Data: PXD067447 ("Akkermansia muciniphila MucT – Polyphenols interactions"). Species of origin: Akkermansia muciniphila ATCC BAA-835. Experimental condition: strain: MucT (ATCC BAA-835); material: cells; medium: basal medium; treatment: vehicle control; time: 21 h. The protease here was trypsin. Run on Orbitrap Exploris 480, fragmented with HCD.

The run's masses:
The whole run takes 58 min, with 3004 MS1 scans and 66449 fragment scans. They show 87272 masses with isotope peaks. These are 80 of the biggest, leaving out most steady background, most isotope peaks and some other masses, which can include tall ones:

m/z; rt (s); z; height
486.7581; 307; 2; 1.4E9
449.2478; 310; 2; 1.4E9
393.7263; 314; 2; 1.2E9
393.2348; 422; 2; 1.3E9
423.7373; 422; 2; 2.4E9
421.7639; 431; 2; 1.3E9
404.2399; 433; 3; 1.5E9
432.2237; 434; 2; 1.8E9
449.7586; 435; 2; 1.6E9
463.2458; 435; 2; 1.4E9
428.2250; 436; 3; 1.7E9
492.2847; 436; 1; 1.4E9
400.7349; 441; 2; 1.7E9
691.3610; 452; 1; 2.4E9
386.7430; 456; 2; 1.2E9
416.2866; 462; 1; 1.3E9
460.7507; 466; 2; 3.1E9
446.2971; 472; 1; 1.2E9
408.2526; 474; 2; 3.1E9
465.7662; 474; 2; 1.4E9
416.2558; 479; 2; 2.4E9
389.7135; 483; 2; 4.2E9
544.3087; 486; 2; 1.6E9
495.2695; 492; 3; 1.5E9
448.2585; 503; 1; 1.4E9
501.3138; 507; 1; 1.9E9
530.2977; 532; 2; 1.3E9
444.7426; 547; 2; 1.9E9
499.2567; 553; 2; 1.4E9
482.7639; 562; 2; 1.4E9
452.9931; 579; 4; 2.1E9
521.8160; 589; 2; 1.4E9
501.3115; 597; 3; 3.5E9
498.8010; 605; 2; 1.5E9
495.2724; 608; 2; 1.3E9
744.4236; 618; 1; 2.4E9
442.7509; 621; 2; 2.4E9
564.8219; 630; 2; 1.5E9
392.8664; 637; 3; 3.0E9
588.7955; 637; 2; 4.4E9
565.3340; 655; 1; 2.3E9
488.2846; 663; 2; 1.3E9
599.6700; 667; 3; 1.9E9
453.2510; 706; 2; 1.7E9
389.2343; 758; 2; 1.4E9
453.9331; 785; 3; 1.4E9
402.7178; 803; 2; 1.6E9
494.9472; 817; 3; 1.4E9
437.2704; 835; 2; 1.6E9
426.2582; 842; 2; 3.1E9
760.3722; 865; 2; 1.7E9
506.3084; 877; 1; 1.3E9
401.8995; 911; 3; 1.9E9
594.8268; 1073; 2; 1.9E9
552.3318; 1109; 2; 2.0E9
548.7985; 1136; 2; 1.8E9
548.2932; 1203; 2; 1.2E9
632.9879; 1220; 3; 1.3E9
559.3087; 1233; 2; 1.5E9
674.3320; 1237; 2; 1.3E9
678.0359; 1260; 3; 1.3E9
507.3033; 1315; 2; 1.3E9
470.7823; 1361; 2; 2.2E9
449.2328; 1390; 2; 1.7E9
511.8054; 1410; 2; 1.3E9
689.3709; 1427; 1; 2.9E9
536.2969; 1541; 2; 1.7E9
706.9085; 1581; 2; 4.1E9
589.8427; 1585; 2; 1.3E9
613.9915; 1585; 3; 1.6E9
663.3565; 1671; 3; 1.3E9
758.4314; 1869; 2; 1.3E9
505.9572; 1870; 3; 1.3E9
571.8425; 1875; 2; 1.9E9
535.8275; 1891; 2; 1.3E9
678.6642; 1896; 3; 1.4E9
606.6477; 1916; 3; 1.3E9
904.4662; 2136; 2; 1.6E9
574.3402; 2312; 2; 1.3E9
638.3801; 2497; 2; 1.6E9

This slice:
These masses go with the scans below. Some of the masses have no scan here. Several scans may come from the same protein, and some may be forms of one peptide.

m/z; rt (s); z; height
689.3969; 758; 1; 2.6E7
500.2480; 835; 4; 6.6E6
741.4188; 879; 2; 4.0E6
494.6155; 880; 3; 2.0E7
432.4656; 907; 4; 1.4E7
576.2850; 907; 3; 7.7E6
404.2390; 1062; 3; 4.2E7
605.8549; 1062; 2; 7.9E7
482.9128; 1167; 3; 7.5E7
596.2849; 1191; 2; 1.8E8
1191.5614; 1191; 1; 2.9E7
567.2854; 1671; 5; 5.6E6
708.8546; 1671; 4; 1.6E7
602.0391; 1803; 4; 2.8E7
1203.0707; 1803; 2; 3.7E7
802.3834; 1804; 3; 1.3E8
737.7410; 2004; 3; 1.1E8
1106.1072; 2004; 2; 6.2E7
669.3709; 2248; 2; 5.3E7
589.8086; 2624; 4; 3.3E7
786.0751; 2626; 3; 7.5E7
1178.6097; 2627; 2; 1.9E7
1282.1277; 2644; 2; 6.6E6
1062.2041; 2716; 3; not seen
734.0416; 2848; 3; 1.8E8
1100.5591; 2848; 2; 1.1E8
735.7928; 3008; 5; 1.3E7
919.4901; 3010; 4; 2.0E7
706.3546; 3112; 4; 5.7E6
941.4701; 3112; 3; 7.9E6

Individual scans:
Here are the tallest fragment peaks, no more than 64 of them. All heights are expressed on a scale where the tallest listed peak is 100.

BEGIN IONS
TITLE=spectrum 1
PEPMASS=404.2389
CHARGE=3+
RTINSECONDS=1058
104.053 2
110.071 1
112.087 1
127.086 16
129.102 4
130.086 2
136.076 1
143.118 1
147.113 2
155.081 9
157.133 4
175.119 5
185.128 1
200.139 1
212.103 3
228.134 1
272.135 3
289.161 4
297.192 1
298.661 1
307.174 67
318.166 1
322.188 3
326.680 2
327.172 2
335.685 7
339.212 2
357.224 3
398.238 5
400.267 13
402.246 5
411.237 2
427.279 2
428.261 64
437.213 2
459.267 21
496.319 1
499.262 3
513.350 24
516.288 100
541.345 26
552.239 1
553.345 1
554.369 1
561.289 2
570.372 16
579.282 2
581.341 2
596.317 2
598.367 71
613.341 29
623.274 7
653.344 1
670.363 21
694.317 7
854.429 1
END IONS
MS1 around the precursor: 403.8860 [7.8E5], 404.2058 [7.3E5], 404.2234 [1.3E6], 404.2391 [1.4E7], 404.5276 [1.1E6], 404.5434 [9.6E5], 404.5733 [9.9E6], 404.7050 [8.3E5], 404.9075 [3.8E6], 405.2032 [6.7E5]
Sequence: RLSALGPGGLNR
Match confidence: secure
Source protein: DNA-directed RNA polymerase subunit beta (rpoB, B2UQY2)
Fragment annotation:
| m/z | ion |
|---|---|
| 112.087 | imm R-17 |
| 127.086 | b2-17^2 |
| 155.081 | GP internal |
| 157.133 | AL-28 internal |
| 175.119 | y1 |
| 185.128 | AL internal |
| 200.139 | LN-28 internal |
| 212.103 | GPG internal |
| 228.134 | LN internal |
| 272.135 | y2-17 |
| 289.161 | y2 |
| 298.661 | y6-17^2 |
| 307.174 | y6^2 |
| 327.172 | y7-17^2 |
| 335.685 | y7^2 |
| 339.212 | b3-18 |
| 357.224 | b3 |
| 398.238 | precursor-18^3 |
| 400.267 | a4 |
| 402.246 | y3 |
| 411.237 | b4-17 |
| 428.261 | b4 |
| 459.267 | y4 |
| 499.262 | y5-17 |
| 513.350 | a5 |
| 516.288 | y5 |
| 541.345 | b5 |
| 570.372 | a6 |
| 581.341 | b6-17 |
| 596.317 | y6-17 |
| 598.367 | b6 |
| 613.341 | y6 |
| 670.363 | y7 |

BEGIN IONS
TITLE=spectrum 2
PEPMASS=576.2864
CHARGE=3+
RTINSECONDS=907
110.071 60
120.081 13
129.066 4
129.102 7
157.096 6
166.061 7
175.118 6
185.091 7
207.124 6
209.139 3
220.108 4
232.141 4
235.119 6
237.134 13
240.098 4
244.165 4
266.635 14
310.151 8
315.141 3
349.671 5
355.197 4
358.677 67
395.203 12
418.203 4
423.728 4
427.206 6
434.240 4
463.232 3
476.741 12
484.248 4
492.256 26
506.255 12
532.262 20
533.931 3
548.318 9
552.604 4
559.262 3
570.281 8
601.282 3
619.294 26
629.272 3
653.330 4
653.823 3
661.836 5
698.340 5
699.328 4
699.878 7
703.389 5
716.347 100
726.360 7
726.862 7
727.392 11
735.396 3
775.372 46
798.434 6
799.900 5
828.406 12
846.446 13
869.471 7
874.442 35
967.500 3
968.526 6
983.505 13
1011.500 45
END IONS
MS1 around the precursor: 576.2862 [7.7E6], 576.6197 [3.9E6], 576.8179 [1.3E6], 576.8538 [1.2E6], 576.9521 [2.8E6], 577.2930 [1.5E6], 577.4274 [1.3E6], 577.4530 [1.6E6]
Sequence: AGFEVRDVHPSHYGR
Match confidence: secure
Source protein: DNA-directed RNA polymerase subunit beta (rpoB, B2UQY2)
Fragment annotation:
| m/z | ion |
|---|---|
| 110.071 | imm H |
| 120.081 | imm F |
| 129.066 | b2 |
| 157.096 | PS-28 internal |
| 175.118 | y1 |
| 185.091 | PS internal |
| 207.124 | HP-28 internal |
| 209.139 | VH-28 internal |
| 232.141 | y2 |
| 235.119 | HP internal |
| 237.134 | VH internal |
| 266.635 | y4^2 |
| 310.151 | y5^2 |
| 349.671 | y6-18^2 |
| 358.677 | y6^2 |
| 395.203 | y3 |
| 418.203 | y7-18^2 |
| 427.206 | y7^2 |
| 476.741 | y8^2 |
| 506.255 | b9^2 |
| 532.262 | y4 |
| 552.604 | y14^3 |
| 570.281 | precursor-18^3 |
| 601.282 | y5-18 |
| 619.294 | y5 |
| 653.330 | y11-17^2 |
| 661.836 | y11^2 |
| 698.340 | y6-18 |
| 716.347 | y6 |
| 726.360 | y12^2 |
| 726.862 | y12^2+i |
| 775.372 | b7 |
| 799.900 | y13^2 |
| 828.406 | y14^2 |
| 846.446 | a8 |
| 874.442 | b8 |
| 983.505 | a9 |
| 1011.500 | b9 |

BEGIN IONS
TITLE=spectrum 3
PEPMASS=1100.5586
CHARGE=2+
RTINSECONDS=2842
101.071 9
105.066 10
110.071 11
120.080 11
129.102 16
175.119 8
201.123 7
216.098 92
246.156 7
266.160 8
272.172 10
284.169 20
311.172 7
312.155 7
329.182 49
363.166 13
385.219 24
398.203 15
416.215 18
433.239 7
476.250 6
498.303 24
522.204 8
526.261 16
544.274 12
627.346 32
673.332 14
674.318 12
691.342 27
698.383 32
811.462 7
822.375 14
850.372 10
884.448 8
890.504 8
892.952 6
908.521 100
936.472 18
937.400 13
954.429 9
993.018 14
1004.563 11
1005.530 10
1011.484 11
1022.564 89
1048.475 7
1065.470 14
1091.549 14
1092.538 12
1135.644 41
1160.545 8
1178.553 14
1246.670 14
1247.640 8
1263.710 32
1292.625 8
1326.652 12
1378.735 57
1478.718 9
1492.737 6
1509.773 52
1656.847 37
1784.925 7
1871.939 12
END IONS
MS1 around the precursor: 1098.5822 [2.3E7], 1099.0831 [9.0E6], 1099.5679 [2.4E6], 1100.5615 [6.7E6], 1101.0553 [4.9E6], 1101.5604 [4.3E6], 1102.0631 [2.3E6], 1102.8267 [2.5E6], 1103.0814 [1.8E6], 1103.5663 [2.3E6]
Sequence: SQLSQFMDQINPLAELTHK
Match confidence: secure
Source protein: DNA-directed RNA polymerase subunit beta (rpoB, B2UQY2)
Fragment annotation:
| m/z | ion |
|---|---|
| 101.071 | imm Q |
| 110.071 | imm H |
| 120.080 | imm F |
| 129.102 | y1-18 |
| 201.123 | LS internal |
| 216.098 | b2 |
| 266.160 | y2-18 |
| 284.169 | y2 |
| 311.172 | b3-18 |
| 312.155 | b3-17 |
| 329.182 | b3 |
| 363.166 | SQF internal |
| 385.219 | y3 |
| 398.203 | b4-18 |
| 416.215 | b4 |
| 476.250 | LSQF internal |
| 498.303 | y4 |
| 522.204 | QFMD internal |
| 526.261 | b5-18 |
| 544.274 | b5 |
| 627.346 | y5 |
| 673.332 | b6-18 |
| 674.318 | b6-17 |
| 691.342 | b6 |
| 698.383 | y6 |
| 811.462 | y7 |
| 822.375 | b7 |
| 884.448 | y15-17^2 |
| 890.504 | y8-18 |
| 892.952 | y15^2 |
| 908.521 | y8 |
| 936.472 | y16^2 |
| 937.400 | b8 |
| 993.018 | y17^2 |
| 1004.563 | y9-18 |
| 1005.530 | y9-17 |
| 1022.564 | y9 |
| 1065.470 | b9 |
| 1091.549 | precursor-18^2 |
| 1135.644 | y10 |
| 1160.545 | b10-18 |
| 1178.553 | b10 |
| 1246.670 | y11-17 |
| 1263.710 | y11 |
| 1378.735 | y12 |
| 1492.737 | y13-17 |
| 1509.773 | y13 |
| 1656.847 | y14 |
| 1871.939 | y16 |

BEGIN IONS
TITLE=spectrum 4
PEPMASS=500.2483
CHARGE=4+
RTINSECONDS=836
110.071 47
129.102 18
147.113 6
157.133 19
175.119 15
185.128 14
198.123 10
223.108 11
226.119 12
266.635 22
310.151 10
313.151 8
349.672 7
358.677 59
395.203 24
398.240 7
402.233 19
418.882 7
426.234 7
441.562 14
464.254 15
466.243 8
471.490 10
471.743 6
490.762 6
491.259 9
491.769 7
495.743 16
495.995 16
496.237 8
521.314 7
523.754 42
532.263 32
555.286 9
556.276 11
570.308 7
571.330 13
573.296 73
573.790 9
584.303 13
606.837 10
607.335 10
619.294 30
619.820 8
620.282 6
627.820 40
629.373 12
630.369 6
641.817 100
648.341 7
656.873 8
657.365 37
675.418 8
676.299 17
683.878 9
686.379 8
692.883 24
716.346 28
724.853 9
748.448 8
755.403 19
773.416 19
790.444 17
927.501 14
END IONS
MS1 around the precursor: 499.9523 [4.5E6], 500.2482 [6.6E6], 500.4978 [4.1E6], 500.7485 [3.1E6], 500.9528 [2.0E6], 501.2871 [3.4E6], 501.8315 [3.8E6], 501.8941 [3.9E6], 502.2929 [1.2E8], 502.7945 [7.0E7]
Against scan 2, the neutral mass is about 271.13 Da heavier. Recurring here: that scan's y1, y3, y4, y4^2, y5, y5^2, y6 and y6^2. Moved by the same mass, divided by the ion's charge: scan 2's b9^2 to 641.817 (b11^2 here).
Sequence: DRAGFEVRDVHPSHYGR
Match confidence: secure
Source protein: DNA-directed RNA polymerase subunit beta (rpoB, B2UQY2)
Fragment annotation:
| m/z | ion |
|---|---|
| 110.071 | imm H |
| 175.119 | y1 |
| 266.635 | y4^2 |
| 310.151 | y5^2 |
| 349.672 | y6-18^2 |
| 358.677 | y6^2 |
| 395.203 | y3 |
| 441.562 | y11^3 |
| 466.243 | b8^2 |
| 471.490 | y16^4 |
| 471.743 | y16^4+i |
| 495.743 | precursor-18^4 |
| 495.995 | precursor-17^4 |
| 523.754 | b9^2 |
| 532.263 | y4 |
| 619.294 | y5 |
| 641.817 | b11^2 |
| 676.299 | b6 |
| 716.346 | y6 |
| 724.853 | b13-18^2 |

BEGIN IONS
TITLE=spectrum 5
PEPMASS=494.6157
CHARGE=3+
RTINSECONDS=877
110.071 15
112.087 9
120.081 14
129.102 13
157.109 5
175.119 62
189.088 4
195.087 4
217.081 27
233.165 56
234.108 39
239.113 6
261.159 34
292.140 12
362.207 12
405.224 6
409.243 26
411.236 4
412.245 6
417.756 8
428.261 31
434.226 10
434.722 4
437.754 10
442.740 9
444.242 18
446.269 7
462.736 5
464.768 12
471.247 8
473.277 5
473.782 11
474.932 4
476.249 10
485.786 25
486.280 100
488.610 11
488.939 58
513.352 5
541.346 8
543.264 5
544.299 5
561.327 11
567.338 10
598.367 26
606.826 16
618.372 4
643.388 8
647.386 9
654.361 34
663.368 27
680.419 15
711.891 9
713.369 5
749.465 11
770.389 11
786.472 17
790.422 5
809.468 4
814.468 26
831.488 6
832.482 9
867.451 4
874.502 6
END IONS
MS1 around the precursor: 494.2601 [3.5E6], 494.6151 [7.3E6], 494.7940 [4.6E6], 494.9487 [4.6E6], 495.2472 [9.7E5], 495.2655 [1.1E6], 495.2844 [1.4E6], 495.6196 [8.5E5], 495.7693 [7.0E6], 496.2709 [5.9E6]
Against scan 1, this peptide measures about 271.13 Da heavier. Recurring here: that scan's b4, b5, b6 and y1. Shifted by that mass, divided by the ion's charge: scan 1's y6^2 to 442.740 (y8^2 here), y7^2 to 471.247 (y9^2 here).
Sequence: RLSALGPGGLNRDR
Match confidence: secure
Source protein: DNA-directed RNA polymerase subunit beta (rpoB, B2UQY2)
Fragment annotation:
| m/z | ion |
|---|---|
| 112.087 | imm R-17 |
| 157.109 | y1-18 |
| 175.119 | y1 |
| 411.236 | b4-17 |
| 428.261 | b4 |
| 434.226 | y8-17^2 |
| 442.740 | y8^2 |
| 462.736 | y9-17^2 |
| 471.247 | y9^2 |
| 488.610 | precursor-18^3 |
| 488.939 | precursor-17^3 |
| 513.352 | a5 |
| 541.346 | b5 |
| 543.264 | y4-17 |
| 598.367 | b6 |
| 606.826 | y12^2 |
| 654.361 | b13^2 |
| 663.368 | y13^2 |
| 713.369 | y6-17 |
| 770.389 | y7-17 |
| 809.468 | b9 |
| 867.451 | y8-17 |

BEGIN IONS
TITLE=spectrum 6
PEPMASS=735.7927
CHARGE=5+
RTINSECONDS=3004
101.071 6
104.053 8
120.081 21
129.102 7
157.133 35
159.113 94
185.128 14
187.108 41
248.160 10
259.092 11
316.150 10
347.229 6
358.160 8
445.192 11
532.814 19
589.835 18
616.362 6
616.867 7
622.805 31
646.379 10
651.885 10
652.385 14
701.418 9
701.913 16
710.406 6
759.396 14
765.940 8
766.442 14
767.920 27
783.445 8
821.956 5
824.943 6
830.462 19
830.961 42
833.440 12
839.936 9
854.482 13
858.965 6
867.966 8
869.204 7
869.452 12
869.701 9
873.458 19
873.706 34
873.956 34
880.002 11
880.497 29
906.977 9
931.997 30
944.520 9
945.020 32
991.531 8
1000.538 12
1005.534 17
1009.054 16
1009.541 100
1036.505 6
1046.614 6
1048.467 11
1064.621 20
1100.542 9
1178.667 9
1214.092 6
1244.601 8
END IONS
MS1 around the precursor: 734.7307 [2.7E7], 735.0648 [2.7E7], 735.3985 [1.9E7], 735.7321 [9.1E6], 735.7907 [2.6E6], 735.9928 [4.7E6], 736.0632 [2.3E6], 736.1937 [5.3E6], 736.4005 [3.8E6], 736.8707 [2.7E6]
Sequence: ALSAVVRDFFGRSQLSQFMDQINPLAELTHKR
Match confidence: probable
Source protein: DNA-directed RNA polymerase subunit beta (rpoB, B2UQY2)
Fragment annotation:
| m/z | ion |
|---|---|
| 101.071 | imm Q |
| 104.053 | imm M |
| 120.081 | imm F |
| 157.133 | a2 |
| 185.128 | b2 |
| 532.814 | y9^2 |
| 589.835 | y10^2 |
| 646.379 | y11^2 |
| 710.406 | y12^2 |
| 759.396 | b14-17^2 |
| 783.445 | y6 |
| 833.440 | y14^2 |
| 854.482 | y7 |
| 858.965 | b16-18^2 |
| 867.966 | b16^2 |
| 906.977 | y15^2 |
| 931.997 | b17^2 |
| 1005.534 | b18^2 |
| 1046.614 | y9-18 |
| 1064.621 | y9 |
| 1178.667 | y10 |

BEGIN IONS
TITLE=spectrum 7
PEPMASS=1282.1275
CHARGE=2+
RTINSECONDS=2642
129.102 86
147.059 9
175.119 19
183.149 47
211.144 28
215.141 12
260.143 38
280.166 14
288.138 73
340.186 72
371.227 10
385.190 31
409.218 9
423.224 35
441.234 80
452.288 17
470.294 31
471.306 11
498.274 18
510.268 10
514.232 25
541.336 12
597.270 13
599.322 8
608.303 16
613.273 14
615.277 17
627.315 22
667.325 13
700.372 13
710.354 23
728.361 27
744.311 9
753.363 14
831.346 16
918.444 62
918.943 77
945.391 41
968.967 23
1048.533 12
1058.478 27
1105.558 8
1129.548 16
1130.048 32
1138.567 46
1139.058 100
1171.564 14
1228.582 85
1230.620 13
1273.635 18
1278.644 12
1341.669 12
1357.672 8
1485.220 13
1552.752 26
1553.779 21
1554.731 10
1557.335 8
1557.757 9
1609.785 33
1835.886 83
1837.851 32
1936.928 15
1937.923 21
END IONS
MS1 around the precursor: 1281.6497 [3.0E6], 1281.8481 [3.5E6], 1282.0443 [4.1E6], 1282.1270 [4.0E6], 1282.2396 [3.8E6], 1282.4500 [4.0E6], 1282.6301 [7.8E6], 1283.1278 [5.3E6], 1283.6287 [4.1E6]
Sequence: IC[Propionamide]PIETPEGPNIGLINSMCTYAR
Match confidence: favoured
Source protein: DNA-directed RNA polymerase subunit beta (rpoB, B2UQY2), if the peptide is right
Fragment annotation:
| m/z | ion |
|---|---|
| 175.119 | y1 |
| 183.149 | PI-28 internal |
| 211.144 | PI internal |
| 260.143 | a2 |
| 288.138 | b2 |
| 340.186 | PIE internal |
| 385.190 | b3 |
| 409.218 | y3 |
| 441.234 | PIET internal |
| 498.274 | b4 |
| 510.268 | y4 |
| 514.232 | C[Propionamide]PIE internal |
| 599.322 | a5 |
| 608.303 | PEGPNI internal |
| 613.273 | y5 |
| 627.315 | b5 |
| 667.325 | PIETPE internal |
| 700.372 | a6 |
| 710.354 | b6-18 |
| 728.361 | b6 |
| 744.311 | y6 |
| 831.346 | y7 |
| 918.444 | y17^2 |
| 918.943 | y17^2+i |
| 945.391 | y8 |
| 968.967 | y18^2 |
| 1058.478 | y9 |
| 1129.548 | y21-18^2 |
| 1130.048 | y21-17^2 |
| 1138.567 | y21^2 |
| 1171.564 | y10 |
| 1228.582 | y11 |
| 1341.669 | y12 |
| 1552.752 | y14 |
| 1609.785 | y15 |
| 1835.886 | y17 |
| 1936.928 | y18 |
| 1937.923 | y18+i |

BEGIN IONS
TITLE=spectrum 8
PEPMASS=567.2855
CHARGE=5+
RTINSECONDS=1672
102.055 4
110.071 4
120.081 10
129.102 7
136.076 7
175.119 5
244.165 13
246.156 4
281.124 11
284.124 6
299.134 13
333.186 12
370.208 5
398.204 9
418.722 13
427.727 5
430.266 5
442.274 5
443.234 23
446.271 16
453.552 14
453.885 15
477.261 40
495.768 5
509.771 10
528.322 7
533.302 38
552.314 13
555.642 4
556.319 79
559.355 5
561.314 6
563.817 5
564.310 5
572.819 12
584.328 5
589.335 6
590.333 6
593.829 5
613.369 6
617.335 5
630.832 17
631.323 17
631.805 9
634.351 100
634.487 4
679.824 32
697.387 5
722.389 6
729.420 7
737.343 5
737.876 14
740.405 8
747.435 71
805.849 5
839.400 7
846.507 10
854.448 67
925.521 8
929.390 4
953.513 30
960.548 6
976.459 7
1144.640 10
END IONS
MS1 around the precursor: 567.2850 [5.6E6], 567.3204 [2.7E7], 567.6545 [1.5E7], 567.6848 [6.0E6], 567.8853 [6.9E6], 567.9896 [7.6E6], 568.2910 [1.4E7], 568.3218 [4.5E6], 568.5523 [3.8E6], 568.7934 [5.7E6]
Sequence: VTAREKGEFIEVDPADVHYMDVSPK
Match confidence: probable
Source protein: DNA-directed RNA polymerase subunit beta (rpoB, B2UQY2)
Fragment annotation:
| m/z | ion |
|---|---|
| 102.055 | imm E |
| 110.071 | imm H |
| 120.081 | imm F |
| 129.102 | y1-18 |
| 136.076 | imm Y |
| 244.165 | y2 |
| 284.124 | DPA internal |
| 427.727 | b8-17^2 |
| 430.266 | y4 |
| 453.552 | y12^3 |
| 453.885 | y12^3+i |
| 509.771 | b9^2 |
| 630.832 | b11^2 |
| 679.824 | y12^2 |
| 737.343 | y13^2 |
| 737.876 | b13^2 |
| 839.400 | y7 |
| 854.448 | b8-17 |
| 976.459 | y8 |
Another precursor seems to contribute: RANTIPSNVLTSISAR/3 at m/z 567.32, with y1 175.119, y2 246.156, y3 333.186, b4 443.234, y4 446.271, y5 533.302, b5 556.319, y6 634.351, b7 740.405, y7 747.435, y8 846.507, b9 953.513, y9 960.548, y11 1144.640

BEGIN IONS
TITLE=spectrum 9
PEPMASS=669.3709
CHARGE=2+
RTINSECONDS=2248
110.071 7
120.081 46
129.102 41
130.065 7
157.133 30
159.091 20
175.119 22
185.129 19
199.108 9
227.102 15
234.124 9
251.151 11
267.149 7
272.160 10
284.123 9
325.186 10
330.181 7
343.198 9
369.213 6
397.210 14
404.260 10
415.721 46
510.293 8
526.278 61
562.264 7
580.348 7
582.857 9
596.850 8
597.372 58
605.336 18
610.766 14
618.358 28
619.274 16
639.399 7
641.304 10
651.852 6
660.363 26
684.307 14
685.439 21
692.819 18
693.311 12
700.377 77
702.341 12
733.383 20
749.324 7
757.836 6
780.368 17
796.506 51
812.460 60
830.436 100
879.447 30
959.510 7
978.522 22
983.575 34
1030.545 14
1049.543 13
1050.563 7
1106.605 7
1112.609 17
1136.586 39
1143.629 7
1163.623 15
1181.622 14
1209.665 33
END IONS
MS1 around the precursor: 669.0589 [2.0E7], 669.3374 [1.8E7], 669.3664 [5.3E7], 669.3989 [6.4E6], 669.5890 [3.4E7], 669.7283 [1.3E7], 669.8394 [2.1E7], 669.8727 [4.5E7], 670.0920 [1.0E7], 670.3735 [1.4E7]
Sequence: ALSAVVRDFFGR
Match confidence: secure
Source protein: DNA-directed RNA polymerase subunit beta (rpoB, B2UQY2)
Fragment annotation:
| m/z | ion |
|---|---|
| 120.081 | imm F |
| 157.133 | a2 |
| 175.119 | y1 |
| 185.129 | b2 |
| 272.160 | b3 |
| 325.186 | b4-18 |
| 343.198 | b4 |
| 526.278 | y4 |
| 641.304 | y5 |
| 660.363 | precursor-18^2 |
| 812.460 | b8 |
| 879.447 | y7-17 |
| 978.522 | y8-17 |
| 1049.543 | y9-17 |
| 1106.605 | b10 |
| 1136.586 | y10-17 |
| 1163.623 | b11 |
Another precursor seems to contribute: RVLIDAKPEGLLPEWLR/3 at m/z 669.06, with b5 597.372, y5 700.377, b7 796.506, y8 983.575, y9 1112.609, y10 1209.665

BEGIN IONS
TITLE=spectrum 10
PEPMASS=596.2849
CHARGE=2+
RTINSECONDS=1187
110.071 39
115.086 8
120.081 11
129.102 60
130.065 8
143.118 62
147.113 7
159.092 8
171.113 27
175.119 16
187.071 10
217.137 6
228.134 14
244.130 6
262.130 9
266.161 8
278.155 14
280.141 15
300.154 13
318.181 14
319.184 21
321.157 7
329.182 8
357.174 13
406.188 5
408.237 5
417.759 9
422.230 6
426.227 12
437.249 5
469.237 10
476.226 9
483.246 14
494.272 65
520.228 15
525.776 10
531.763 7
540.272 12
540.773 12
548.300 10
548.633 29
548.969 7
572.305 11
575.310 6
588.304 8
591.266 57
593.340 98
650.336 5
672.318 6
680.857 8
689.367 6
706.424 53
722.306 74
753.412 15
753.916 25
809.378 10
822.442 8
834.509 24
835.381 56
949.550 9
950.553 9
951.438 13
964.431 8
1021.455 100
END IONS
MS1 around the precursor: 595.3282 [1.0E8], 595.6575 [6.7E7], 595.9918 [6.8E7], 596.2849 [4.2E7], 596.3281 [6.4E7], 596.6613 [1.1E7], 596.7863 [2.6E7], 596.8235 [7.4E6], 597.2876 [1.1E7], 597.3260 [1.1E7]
Sequence: AVGELMANQCR
Match confidence: secure
Source protein: DNA-directed RNA polymerase subunit beta (rpoB, B2UQY2)
Fragment annotation:
| m/z | ion |
|---|---|
| 143.118 | a2 |
| 171.113 | b2 |
| 175.119 | y1 |
| 228.134 | b3 |
| 300.154 | GEL internal |
| 329.182 | a4 |
| 357.174 | b4 |
| 406.188 | y3 |
| 520.228 | y4 |
| 591.266 | y5 |
| 722.306 | y6 |
| 835.381 | y7 |
| 964.431 | y8 |
| 1021.455 | y9 |
Another precursor seems to contribute: AAHKQNWDKIVGVYR/3 at m/z 595.66, with b3 280.141, b4 408.237, y3 437.249, y4 494.272, y5 593.340, b6 650.336, y6 706.424, y8 949.550, b8 951.438

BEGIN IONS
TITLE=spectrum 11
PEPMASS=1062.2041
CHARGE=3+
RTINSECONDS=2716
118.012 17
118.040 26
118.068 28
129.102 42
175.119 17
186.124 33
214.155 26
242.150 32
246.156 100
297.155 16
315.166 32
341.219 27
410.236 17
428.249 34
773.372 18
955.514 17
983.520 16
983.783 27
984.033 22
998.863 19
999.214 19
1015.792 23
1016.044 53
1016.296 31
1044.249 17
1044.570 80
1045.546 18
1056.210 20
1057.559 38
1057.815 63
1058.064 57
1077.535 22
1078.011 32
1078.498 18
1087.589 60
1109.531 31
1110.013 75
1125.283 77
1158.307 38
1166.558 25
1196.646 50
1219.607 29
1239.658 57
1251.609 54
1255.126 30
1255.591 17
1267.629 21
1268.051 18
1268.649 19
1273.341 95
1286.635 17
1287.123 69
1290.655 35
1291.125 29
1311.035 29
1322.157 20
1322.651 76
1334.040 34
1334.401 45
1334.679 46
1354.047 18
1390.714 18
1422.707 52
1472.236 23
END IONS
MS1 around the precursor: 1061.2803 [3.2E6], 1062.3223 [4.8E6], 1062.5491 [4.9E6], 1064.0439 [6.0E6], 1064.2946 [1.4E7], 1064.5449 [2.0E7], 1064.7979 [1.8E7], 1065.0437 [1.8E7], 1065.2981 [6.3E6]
Sequence: QLVSIAAGLIPFLEHDDAN[Deamidated]RALM[Oxidation]GSNMQR
Match confidence: outside chance
Alternatives: QLVSIAAGLIPFLEHDDANRALM[Oxidation]GSNMQ[Deamidated]R (outside chance); QLVSIAAGLIPFLEHDDANRALM[Oxidation]GSN[Deamidated]MQR (outside chance); QLVSIAAGLIPFLEHDDAN[Deamidated]RALMGSNM[Oxidation]QR (outside chance)
Positional isomers that this scan does not fully resolve.
Source protein: DNA-directed RNA polymerase subunit beta (rpoB, B2UQY2), if the peptide is right
Fragment annotation (best match):
| m/z | ion |
|---|---|
| 175.119 | y1 |
| 214.155 | a2 |
| 242.150 | b2 |
| 341.219 | b3 |
| 410.236 | b4-18 |
| 428.249 | b4 |
| 1056.210 | precursor-18^3 |
| 1078.011 | y19-64^2 |
| 1110.013 | y19^2 |
| 1166.558 | y20^2 |
| 1219.607 | y22-64^2 |
| 1251.609 | y22^2 |
| 1255.126 | y23-64^2 |
| 1287.123 | y23^2 |
| 1322.651 | y24^2 |
| 1422.707 | y26^2 |
| 1472.236 | y27^2 |

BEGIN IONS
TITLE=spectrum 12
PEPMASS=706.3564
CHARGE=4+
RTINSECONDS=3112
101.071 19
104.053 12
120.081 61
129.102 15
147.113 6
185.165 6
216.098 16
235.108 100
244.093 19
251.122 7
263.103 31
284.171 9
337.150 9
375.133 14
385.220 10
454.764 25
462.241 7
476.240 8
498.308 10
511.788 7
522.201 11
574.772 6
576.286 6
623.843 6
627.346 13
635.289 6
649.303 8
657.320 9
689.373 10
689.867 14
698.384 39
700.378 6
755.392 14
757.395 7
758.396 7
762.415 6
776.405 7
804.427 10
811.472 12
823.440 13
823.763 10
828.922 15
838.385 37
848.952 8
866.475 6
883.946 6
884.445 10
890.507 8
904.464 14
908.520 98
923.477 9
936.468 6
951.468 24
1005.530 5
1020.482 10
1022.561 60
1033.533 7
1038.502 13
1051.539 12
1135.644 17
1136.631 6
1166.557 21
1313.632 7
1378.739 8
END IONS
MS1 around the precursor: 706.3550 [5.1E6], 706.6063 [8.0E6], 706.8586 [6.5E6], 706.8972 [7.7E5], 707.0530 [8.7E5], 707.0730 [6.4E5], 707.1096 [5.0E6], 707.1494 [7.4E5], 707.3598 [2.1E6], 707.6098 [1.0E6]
Compared with scan 3, this peptide measures about 622.29 Da heavier. The peaks in common include scan 3's y5, y6, y7, y8, y9, y10, y12 and y16^2. Moved by the same mass: scan 3's b2 to 838.385 (b7 here), b3 to 951.468 (b8 here), b4 to 1038.502 (b9 here), b5 to 1166.557 (b10 here), b6 to 1313.632 (b11 here).
Sequence: DFFGRSQLSQFMDQINPLAELTHK
Match confidence: secure
Source protein: DNA-directed RNA polymerase subunit beta (rpoB, B2UQY2)
Fragment annotation:
| m/z | ion |
|---|---|
| 101.071 | imm Q |
| 104.053 | imm M |
| 120.081 | imm F |
| 129.102 | y1-18 |
| 147.113 | y1 |
| 216.098 | SQ internal |
| 235.108 | a2 |
| 244.093 | DQ internal |
| 263.103 | b2 |
| 284.171 | y2 |
| 375.133 | MDQ internal |
| 385.220 | y3 |
| 454.764 | y8^2 |
| 476.240 | b8^2 |
| 498.308 | y4 |
| 511.788 | y9^2 |
| 522.201 | QFMD internal |
| 574.772 | b10-18^2 |
| 623.843 | y11-17^2 |
| 627.346 | y5 |
| 657.320 | b11^2 |
| 689.867 | y12^2 |
| 698.384 | y6 |
| 755.392 | y13^2 |
| 811.472 | y7 |
| 828.922 | y14^2 |
| 838.385 | b7 |
| 883.946 | y15-18^2 |
| 884.445 | y15-17^2 |
| 890.507 | y8-18 |
| 908.520 | y8 |
| 923.477 | a8 |
| 936.468 | y16^2 |
| 951.468 | b8 |
| 1005.530 | y9-17 |
| 1020.482 | b9-18 |
| 1022.561 | y9 |
| 1038.502 | b9 |
| 1135.644 | y10 |
| 1166.557 | b10 |
| 1313.632 | b11 |
| 1378.739 | y12 |

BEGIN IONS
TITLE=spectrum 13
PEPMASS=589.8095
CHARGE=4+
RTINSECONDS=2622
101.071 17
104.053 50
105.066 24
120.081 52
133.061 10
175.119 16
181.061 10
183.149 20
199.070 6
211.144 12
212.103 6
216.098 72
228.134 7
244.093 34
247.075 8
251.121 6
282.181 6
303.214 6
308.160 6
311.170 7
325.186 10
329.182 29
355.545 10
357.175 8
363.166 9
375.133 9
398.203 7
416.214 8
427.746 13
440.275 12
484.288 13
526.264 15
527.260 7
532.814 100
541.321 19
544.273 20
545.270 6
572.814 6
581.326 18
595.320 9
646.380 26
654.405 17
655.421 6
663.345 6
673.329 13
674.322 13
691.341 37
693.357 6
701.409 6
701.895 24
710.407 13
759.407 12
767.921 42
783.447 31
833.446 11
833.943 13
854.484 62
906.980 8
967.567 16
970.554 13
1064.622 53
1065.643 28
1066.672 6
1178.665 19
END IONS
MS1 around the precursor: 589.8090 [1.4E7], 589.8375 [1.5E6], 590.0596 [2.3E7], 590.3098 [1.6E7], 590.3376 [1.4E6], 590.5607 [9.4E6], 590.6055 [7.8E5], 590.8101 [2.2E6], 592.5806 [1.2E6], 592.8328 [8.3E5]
Compared with scan 3, this peptide measures about 156.11 Da heavier. Shared peaks include that scan's b2, b3, b4, b5 and b6. Moved by the same mass: scan 3's y2 to 440.275 (y3 here), y3 to 541.321 (y4 here), y4 to 654.405 (y5 here), y5 to 783.447 (y6 here), y6 to 854.484 (y7 here).
Sequence: SQLSQFMDQINPLAELTHKR
Match confidence: secure
Source protein: DNA-directed RNA polymerase subunit beta (rpoB, B2UQY2)
Fragment annotation:
| m/z | ion |
|---|---|
| 101.071 | imm Q |
| 104.053 | imm M |
| 120.081 | imm F |
| 175.119 | y1 |
| 183.149 | PL-28 internal |
| 199.070 | b2-17 |
| 211.144 | PL internal |
| 212.103 | NP internal |
| 216.098 | b2 |
| 228.134 | IN internal |
| 244.093 | DQ internal |
| 247.075 | MD internal |
| 282.181 | PLA internal |
| 303.214 | y2 |
| 311.170 | b3-18 |
| 325.186 | INP internal |
| 329.182 | b3 |
| 355.545 | y9^3 |
| 357.175 | DQI internal |
| 363.166 | SQF internal |
| 375.133 | MDQ internal |
| 398.203 | b4-18 |
| 416.214 | b4 |
| 427.746 | y7^2 |
| 440.275 | y3 |
| 484.288 | y8^2 |
| 526.264 | b5-18 |
| 532.814 | y9^2 |
| 541.321 | y4 |
| 544.273 | b5 |
| 581.326 | y10-17^2 |
| 646.380 | y11^2 |
| 654.405 | y5 |
| 663.345 | a6 |
| 673.329 | b6-18 |
| 691.341 | b6 |
| 701.409 | y12-18^2 |
| 701.895 | y12-17^2 |
| 710.407 | y12^2 |
| 759.407 | y13-17^2 |
| 767.921 | y13^2 |
| 783.447 | y6 |
| 833.446 | y14^2 |
| 833.943 | y14^2+i |
| 854.484 | y7 |
| 906.980 | y15^2 |
| 967.567 | y8 |
| 1064.622 | y9 |
| 1178.665 | y10 |

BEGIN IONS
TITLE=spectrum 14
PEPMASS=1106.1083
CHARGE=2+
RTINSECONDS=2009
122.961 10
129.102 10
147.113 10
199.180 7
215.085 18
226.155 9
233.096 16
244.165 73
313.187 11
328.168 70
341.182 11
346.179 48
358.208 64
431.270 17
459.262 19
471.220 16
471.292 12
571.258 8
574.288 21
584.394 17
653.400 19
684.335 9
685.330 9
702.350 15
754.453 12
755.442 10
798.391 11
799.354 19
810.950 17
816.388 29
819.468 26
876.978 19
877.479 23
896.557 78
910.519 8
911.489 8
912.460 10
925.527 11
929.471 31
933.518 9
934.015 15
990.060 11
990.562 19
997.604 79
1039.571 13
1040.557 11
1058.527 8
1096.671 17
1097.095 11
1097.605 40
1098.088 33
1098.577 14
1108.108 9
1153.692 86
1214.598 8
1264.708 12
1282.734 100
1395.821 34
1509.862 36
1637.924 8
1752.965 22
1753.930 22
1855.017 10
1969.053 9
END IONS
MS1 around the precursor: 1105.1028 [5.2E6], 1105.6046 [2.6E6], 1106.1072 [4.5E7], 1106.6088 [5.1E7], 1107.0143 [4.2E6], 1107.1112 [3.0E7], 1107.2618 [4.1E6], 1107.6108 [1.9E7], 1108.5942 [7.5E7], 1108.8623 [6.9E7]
Sequence: MTLIDQNIEGVTPSKLINPK
Match confidence: secure
Source protein: DNA-directed RNA polymerase subunit beta (rpoB, B2UQY2)
Fragment annotation:
| m/z | ion |
|---|---|
| 129.102 | y1-18 |
| 147.113 | y1 |
| 215.085 | b2-18 |
| 226.155 | y2-18 |
| 233.096 | b2 |
| 244.165 | y2 |
| 313.187 | PSK internal |
| 328.168 | b3-18 |
| 341.182 | y3-17 |
| 346.179 | b3 |
| 358.208 | y3 |
| 431.270 | a4 |
| 459.262 | b4 |
| 471.220 | IDQN internal |
| 471.292 | y4 |
| 574.288 | b5 |
| 653.400 | PSKLIN internal |
| 684.335 | b6-18 |
| 685.330 | b6-17 |
| 702.350 | b6 |
| 755.442 | y14^2 |
| 810.950 | y15-17^2 |
| 816.388 | b7 |
| 819.468 | y15^2 |
| 876.978 | y16^2 |
| 877.479 | y16^2+i |
| 896.557 | y8 |
| 929.471 | b8 |
| 933.518 | y17^2 |
| 934.015 | y17^2+i |
| 990.060 | y18^2 |
| 990.562 | y18^2+i |
| 997.604 | y9 |
| 1058.527 | b9 |
| 1096.671 | y10 |
| 1097.095 | precursor-18^2 |
| 1153.692 | y11 |
| 1214.598 | b11 |
| 1282.734 | y12 |
| 1395.821 | y13 |
| 1509.862 | y14 |
| 1637.924 | y15 |
| 1752.965 | y16 |

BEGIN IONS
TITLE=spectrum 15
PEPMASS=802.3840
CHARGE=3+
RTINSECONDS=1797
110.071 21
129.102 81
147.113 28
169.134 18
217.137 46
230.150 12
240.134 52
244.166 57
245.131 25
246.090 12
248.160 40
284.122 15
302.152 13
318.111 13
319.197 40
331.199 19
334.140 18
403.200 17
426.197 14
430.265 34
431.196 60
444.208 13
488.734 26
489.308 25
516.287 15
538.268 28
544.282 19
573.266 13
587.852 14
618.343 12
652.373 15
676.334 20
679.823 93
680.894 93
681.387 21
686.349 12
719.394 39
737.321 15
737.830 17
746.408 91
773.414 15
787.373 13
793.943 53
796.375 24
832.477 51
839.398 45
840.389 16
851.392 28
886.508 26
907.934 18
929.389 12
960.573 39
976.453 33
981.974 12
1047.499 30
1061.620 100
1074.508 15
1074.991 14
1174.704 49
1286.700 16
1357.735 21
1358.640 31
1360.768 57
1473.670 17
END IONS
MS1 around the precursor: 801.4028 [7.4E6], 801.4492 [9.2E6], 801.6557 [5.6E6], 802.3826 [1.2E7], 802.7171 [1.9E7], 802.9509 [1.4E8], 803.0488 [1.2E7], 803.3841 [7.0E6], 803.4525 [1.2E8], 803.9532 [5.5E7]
Against scan 8, this peptide measures about 427.26 Da lighter. Recurring here: that scan's y2, y4, y7, y8 and y12^2.
Sequence: EKGEFIEVDPADVHYMDVSPK
Match confidence: secure
Source protein: DNA-directed RNA polymerase subunit beta (rpoB, B2UQY2)
Fragment annotation:
| m/z | ion |
|---|---|
| 110.071 | imm H |
| 129.102 | y1-18 |
| 147.113 | y1 |
| 230.150 | a2 |
| 240.134 | b2-18 |
| 244.166 | y2 |
| 284.122 | DPA internal |
| 331.199 | y3 |
| 334.140 | GEF internal |
| 426.197 | b4-18 |
| 430.265 | y4 |
| 444.208 | b4 |
| 488.734 | y8^2 |
| 538.268 | y9^2 |
| 573.266 | b5-18 |
| 676.334 | y6 |
| 679.823 | y12^2 |
| 686.349 | b6-18 |
| 796.375 | precursor-18^3 |
| 839.398 | y7 |
| 851.392 | y15^2 |
| 907.934 | y16^2 |
| 976.453 | y8 |
| 1047.499 | b9 |
| 1074.508 | y19^2 |
| 1358.640 | y12 |
| 1473.670 | y13 |
Another precursor seems to contribute: IMGEITKITEGIATK/2 at m/z 802.95, with b2 245.131, y2 248.160, b3 302.152, y3 319.197, b4 431.196, b5 544.282, y6 618.343, y7 719.394, y8 832.477, b8 886.508, y9 960.573, y10 1061.620, y11 1174.704, b12 1286.700, b13 1357.735, y13 1360.768

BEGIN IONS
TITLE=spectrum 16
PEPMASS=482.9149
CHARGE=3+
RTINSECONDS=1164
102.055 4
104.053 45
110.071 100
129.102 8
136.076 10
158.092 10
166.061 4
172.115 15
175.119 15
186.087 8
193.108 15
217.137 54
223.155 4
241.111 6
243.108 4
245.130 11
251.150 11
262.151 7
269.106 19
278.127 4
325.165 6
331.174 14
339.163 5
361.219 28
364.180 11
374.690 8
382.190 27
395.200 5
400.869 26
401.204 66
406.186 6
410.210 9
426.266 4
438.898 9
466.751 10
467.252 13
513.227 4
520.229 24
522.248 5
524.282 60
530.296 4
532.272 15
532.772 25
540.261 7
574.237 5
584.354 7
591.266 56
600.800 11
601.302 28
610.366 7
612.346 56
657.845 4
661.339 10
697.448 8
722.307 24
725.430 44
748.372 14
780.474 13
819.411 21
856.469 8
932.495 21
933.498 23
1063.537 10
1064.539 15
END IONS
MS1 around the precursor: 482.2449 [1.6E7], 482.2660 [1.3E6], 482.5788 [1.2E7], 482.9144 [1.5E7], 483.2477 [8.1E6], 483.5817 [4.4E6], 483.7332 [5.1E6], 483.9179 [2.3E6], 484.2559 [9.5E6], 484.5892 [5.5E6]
Compared with scan 10, the neutral mass is about 255.17 Da heavier. Recurring here: scan 10's y1, y3, y4, y5 and y6. Moved by the same mass: scan 10's b4 to 612.346 (b6 here).
Sequence: VRAVGELMANQCR
Match confidence: secure
Source protein: DNA-directed RNA polymerase subunit beta (rpoB, B2UQY2)
Fragment annotation:
| m/z | ion |
|---|---|
| 102.055 | imm E |
| 104.053 | imm M |
| 158.092 | y1-17 |
| 175.119 | y1 |
| 278.127 | y2 |
| 406.186 | y3 |
| 520.229 | y4 |
| 574.237 | y5-17 |
| 584.354 | a6 |
| 591.266 | y5 |
| 612.346 | b6 |
| 722.307 | y6 |
| 725.430 | b7 |
| 856.469 | b8 |

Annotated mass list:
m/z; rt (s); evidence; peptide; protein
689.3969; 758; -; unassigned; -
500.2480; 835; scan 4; DRAGFEVRDVHPSHYGR; rpoB
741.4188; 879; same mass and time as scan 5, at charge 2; RLSALGPGGLNRDR; rpoB
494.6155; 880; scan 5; RLSALGPGGLNRDR; rpoB
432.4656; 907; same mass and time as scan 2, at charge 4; AGFEVRDVHPSHYGR; rpoB
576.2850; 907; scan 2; AGFEVRDVHPSHYGR; rpoB
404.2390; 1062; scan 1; RLSALGPGGLNR; rpoB
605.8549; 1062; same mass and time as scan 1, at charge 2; RLSALGPGGLNR; rpoB
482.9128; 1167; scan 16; VRAVGELMANQCR; rpoB
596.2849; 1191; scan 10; AVGELMANQCR; rpoB
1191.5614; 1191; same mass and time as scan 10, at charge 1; AVGELMANQCR; rpoB
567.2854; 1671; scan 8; VTAREKGEFIEVDPADVHYMDVSPK; rpoB
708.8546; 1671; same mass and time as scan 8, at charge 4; VTAREKGEFIEVDPADVHYMDVSPK; rpoB
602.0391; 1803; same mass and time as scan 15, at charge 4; EKGEFIEVDPADVHYMDVSPK; rpoB
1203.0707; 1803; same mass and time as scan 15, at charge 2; EKGEFIEVDPADVHYMDVSPK; rpoB
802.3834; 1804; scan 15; EKGEFIEVDPADVHYMDVSPK; rpoB
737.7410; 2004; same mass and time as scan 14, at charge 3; MTLIDQNIEGVTPSKLINPK; rpoB
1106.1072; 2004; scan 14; MTLIDQNIEGVTPSKLINPK; rpoB
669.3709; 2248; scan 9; ALSAVVRDFFGR; rpoB
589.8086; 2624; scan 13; SQLSQFMDQINPLAELTHKR; rpoB
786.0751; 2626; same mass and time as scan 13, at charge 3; SQLSQFMDQINPLAELTHKR; rpoB
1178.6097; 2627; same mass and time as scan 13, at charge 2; SQLSQFMDQINPLAELTHKR; rpoB
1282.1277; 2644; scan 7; IC[Propionamide]PIETPEGPNIGLINSMCTYAR (uncertain); rpoB, if the peptide is right
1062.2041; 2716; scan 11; QLVSIAAGLIPFLEHDDAN[Deamidated]RALM[Oxidation]GSNMQR (only a guess); rpoB, if the peptide is right
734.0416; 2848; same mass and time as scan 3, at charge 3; SQLSQFMDQINPLAELTHK; rpoB
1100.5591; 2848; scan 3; SQLSQFMDQINPLAELTHK; rpoB
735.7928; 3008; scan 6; ALSAVVRDFFGRSQLSQFMDQINPLAELTHKR; rpoB
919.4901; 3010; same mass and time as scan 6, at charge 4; ALSAVVRDFFGRSQLSQFMDQINPLAELTHKR; rpoB
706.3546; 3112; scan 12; DFFGRSQLSQFMDQINPLAELTHK; rpoB
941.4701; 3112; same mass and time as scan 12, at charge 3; DFFGRSQLSQFMDQINPLAELTHK; rpoB

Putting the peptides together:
- Scans 1, 2, 3, 4, 5, 6, 8, 9, 10, 12, 13, 14, 15 and 16: 14 peptides of DNA-directed RNA polymerase subunit beta (rpoB, B2UQY2). These scans cover residues 385-397, 411-491 and 568-592 of its 1312 residues. Scans 7 and 11 may belong here too.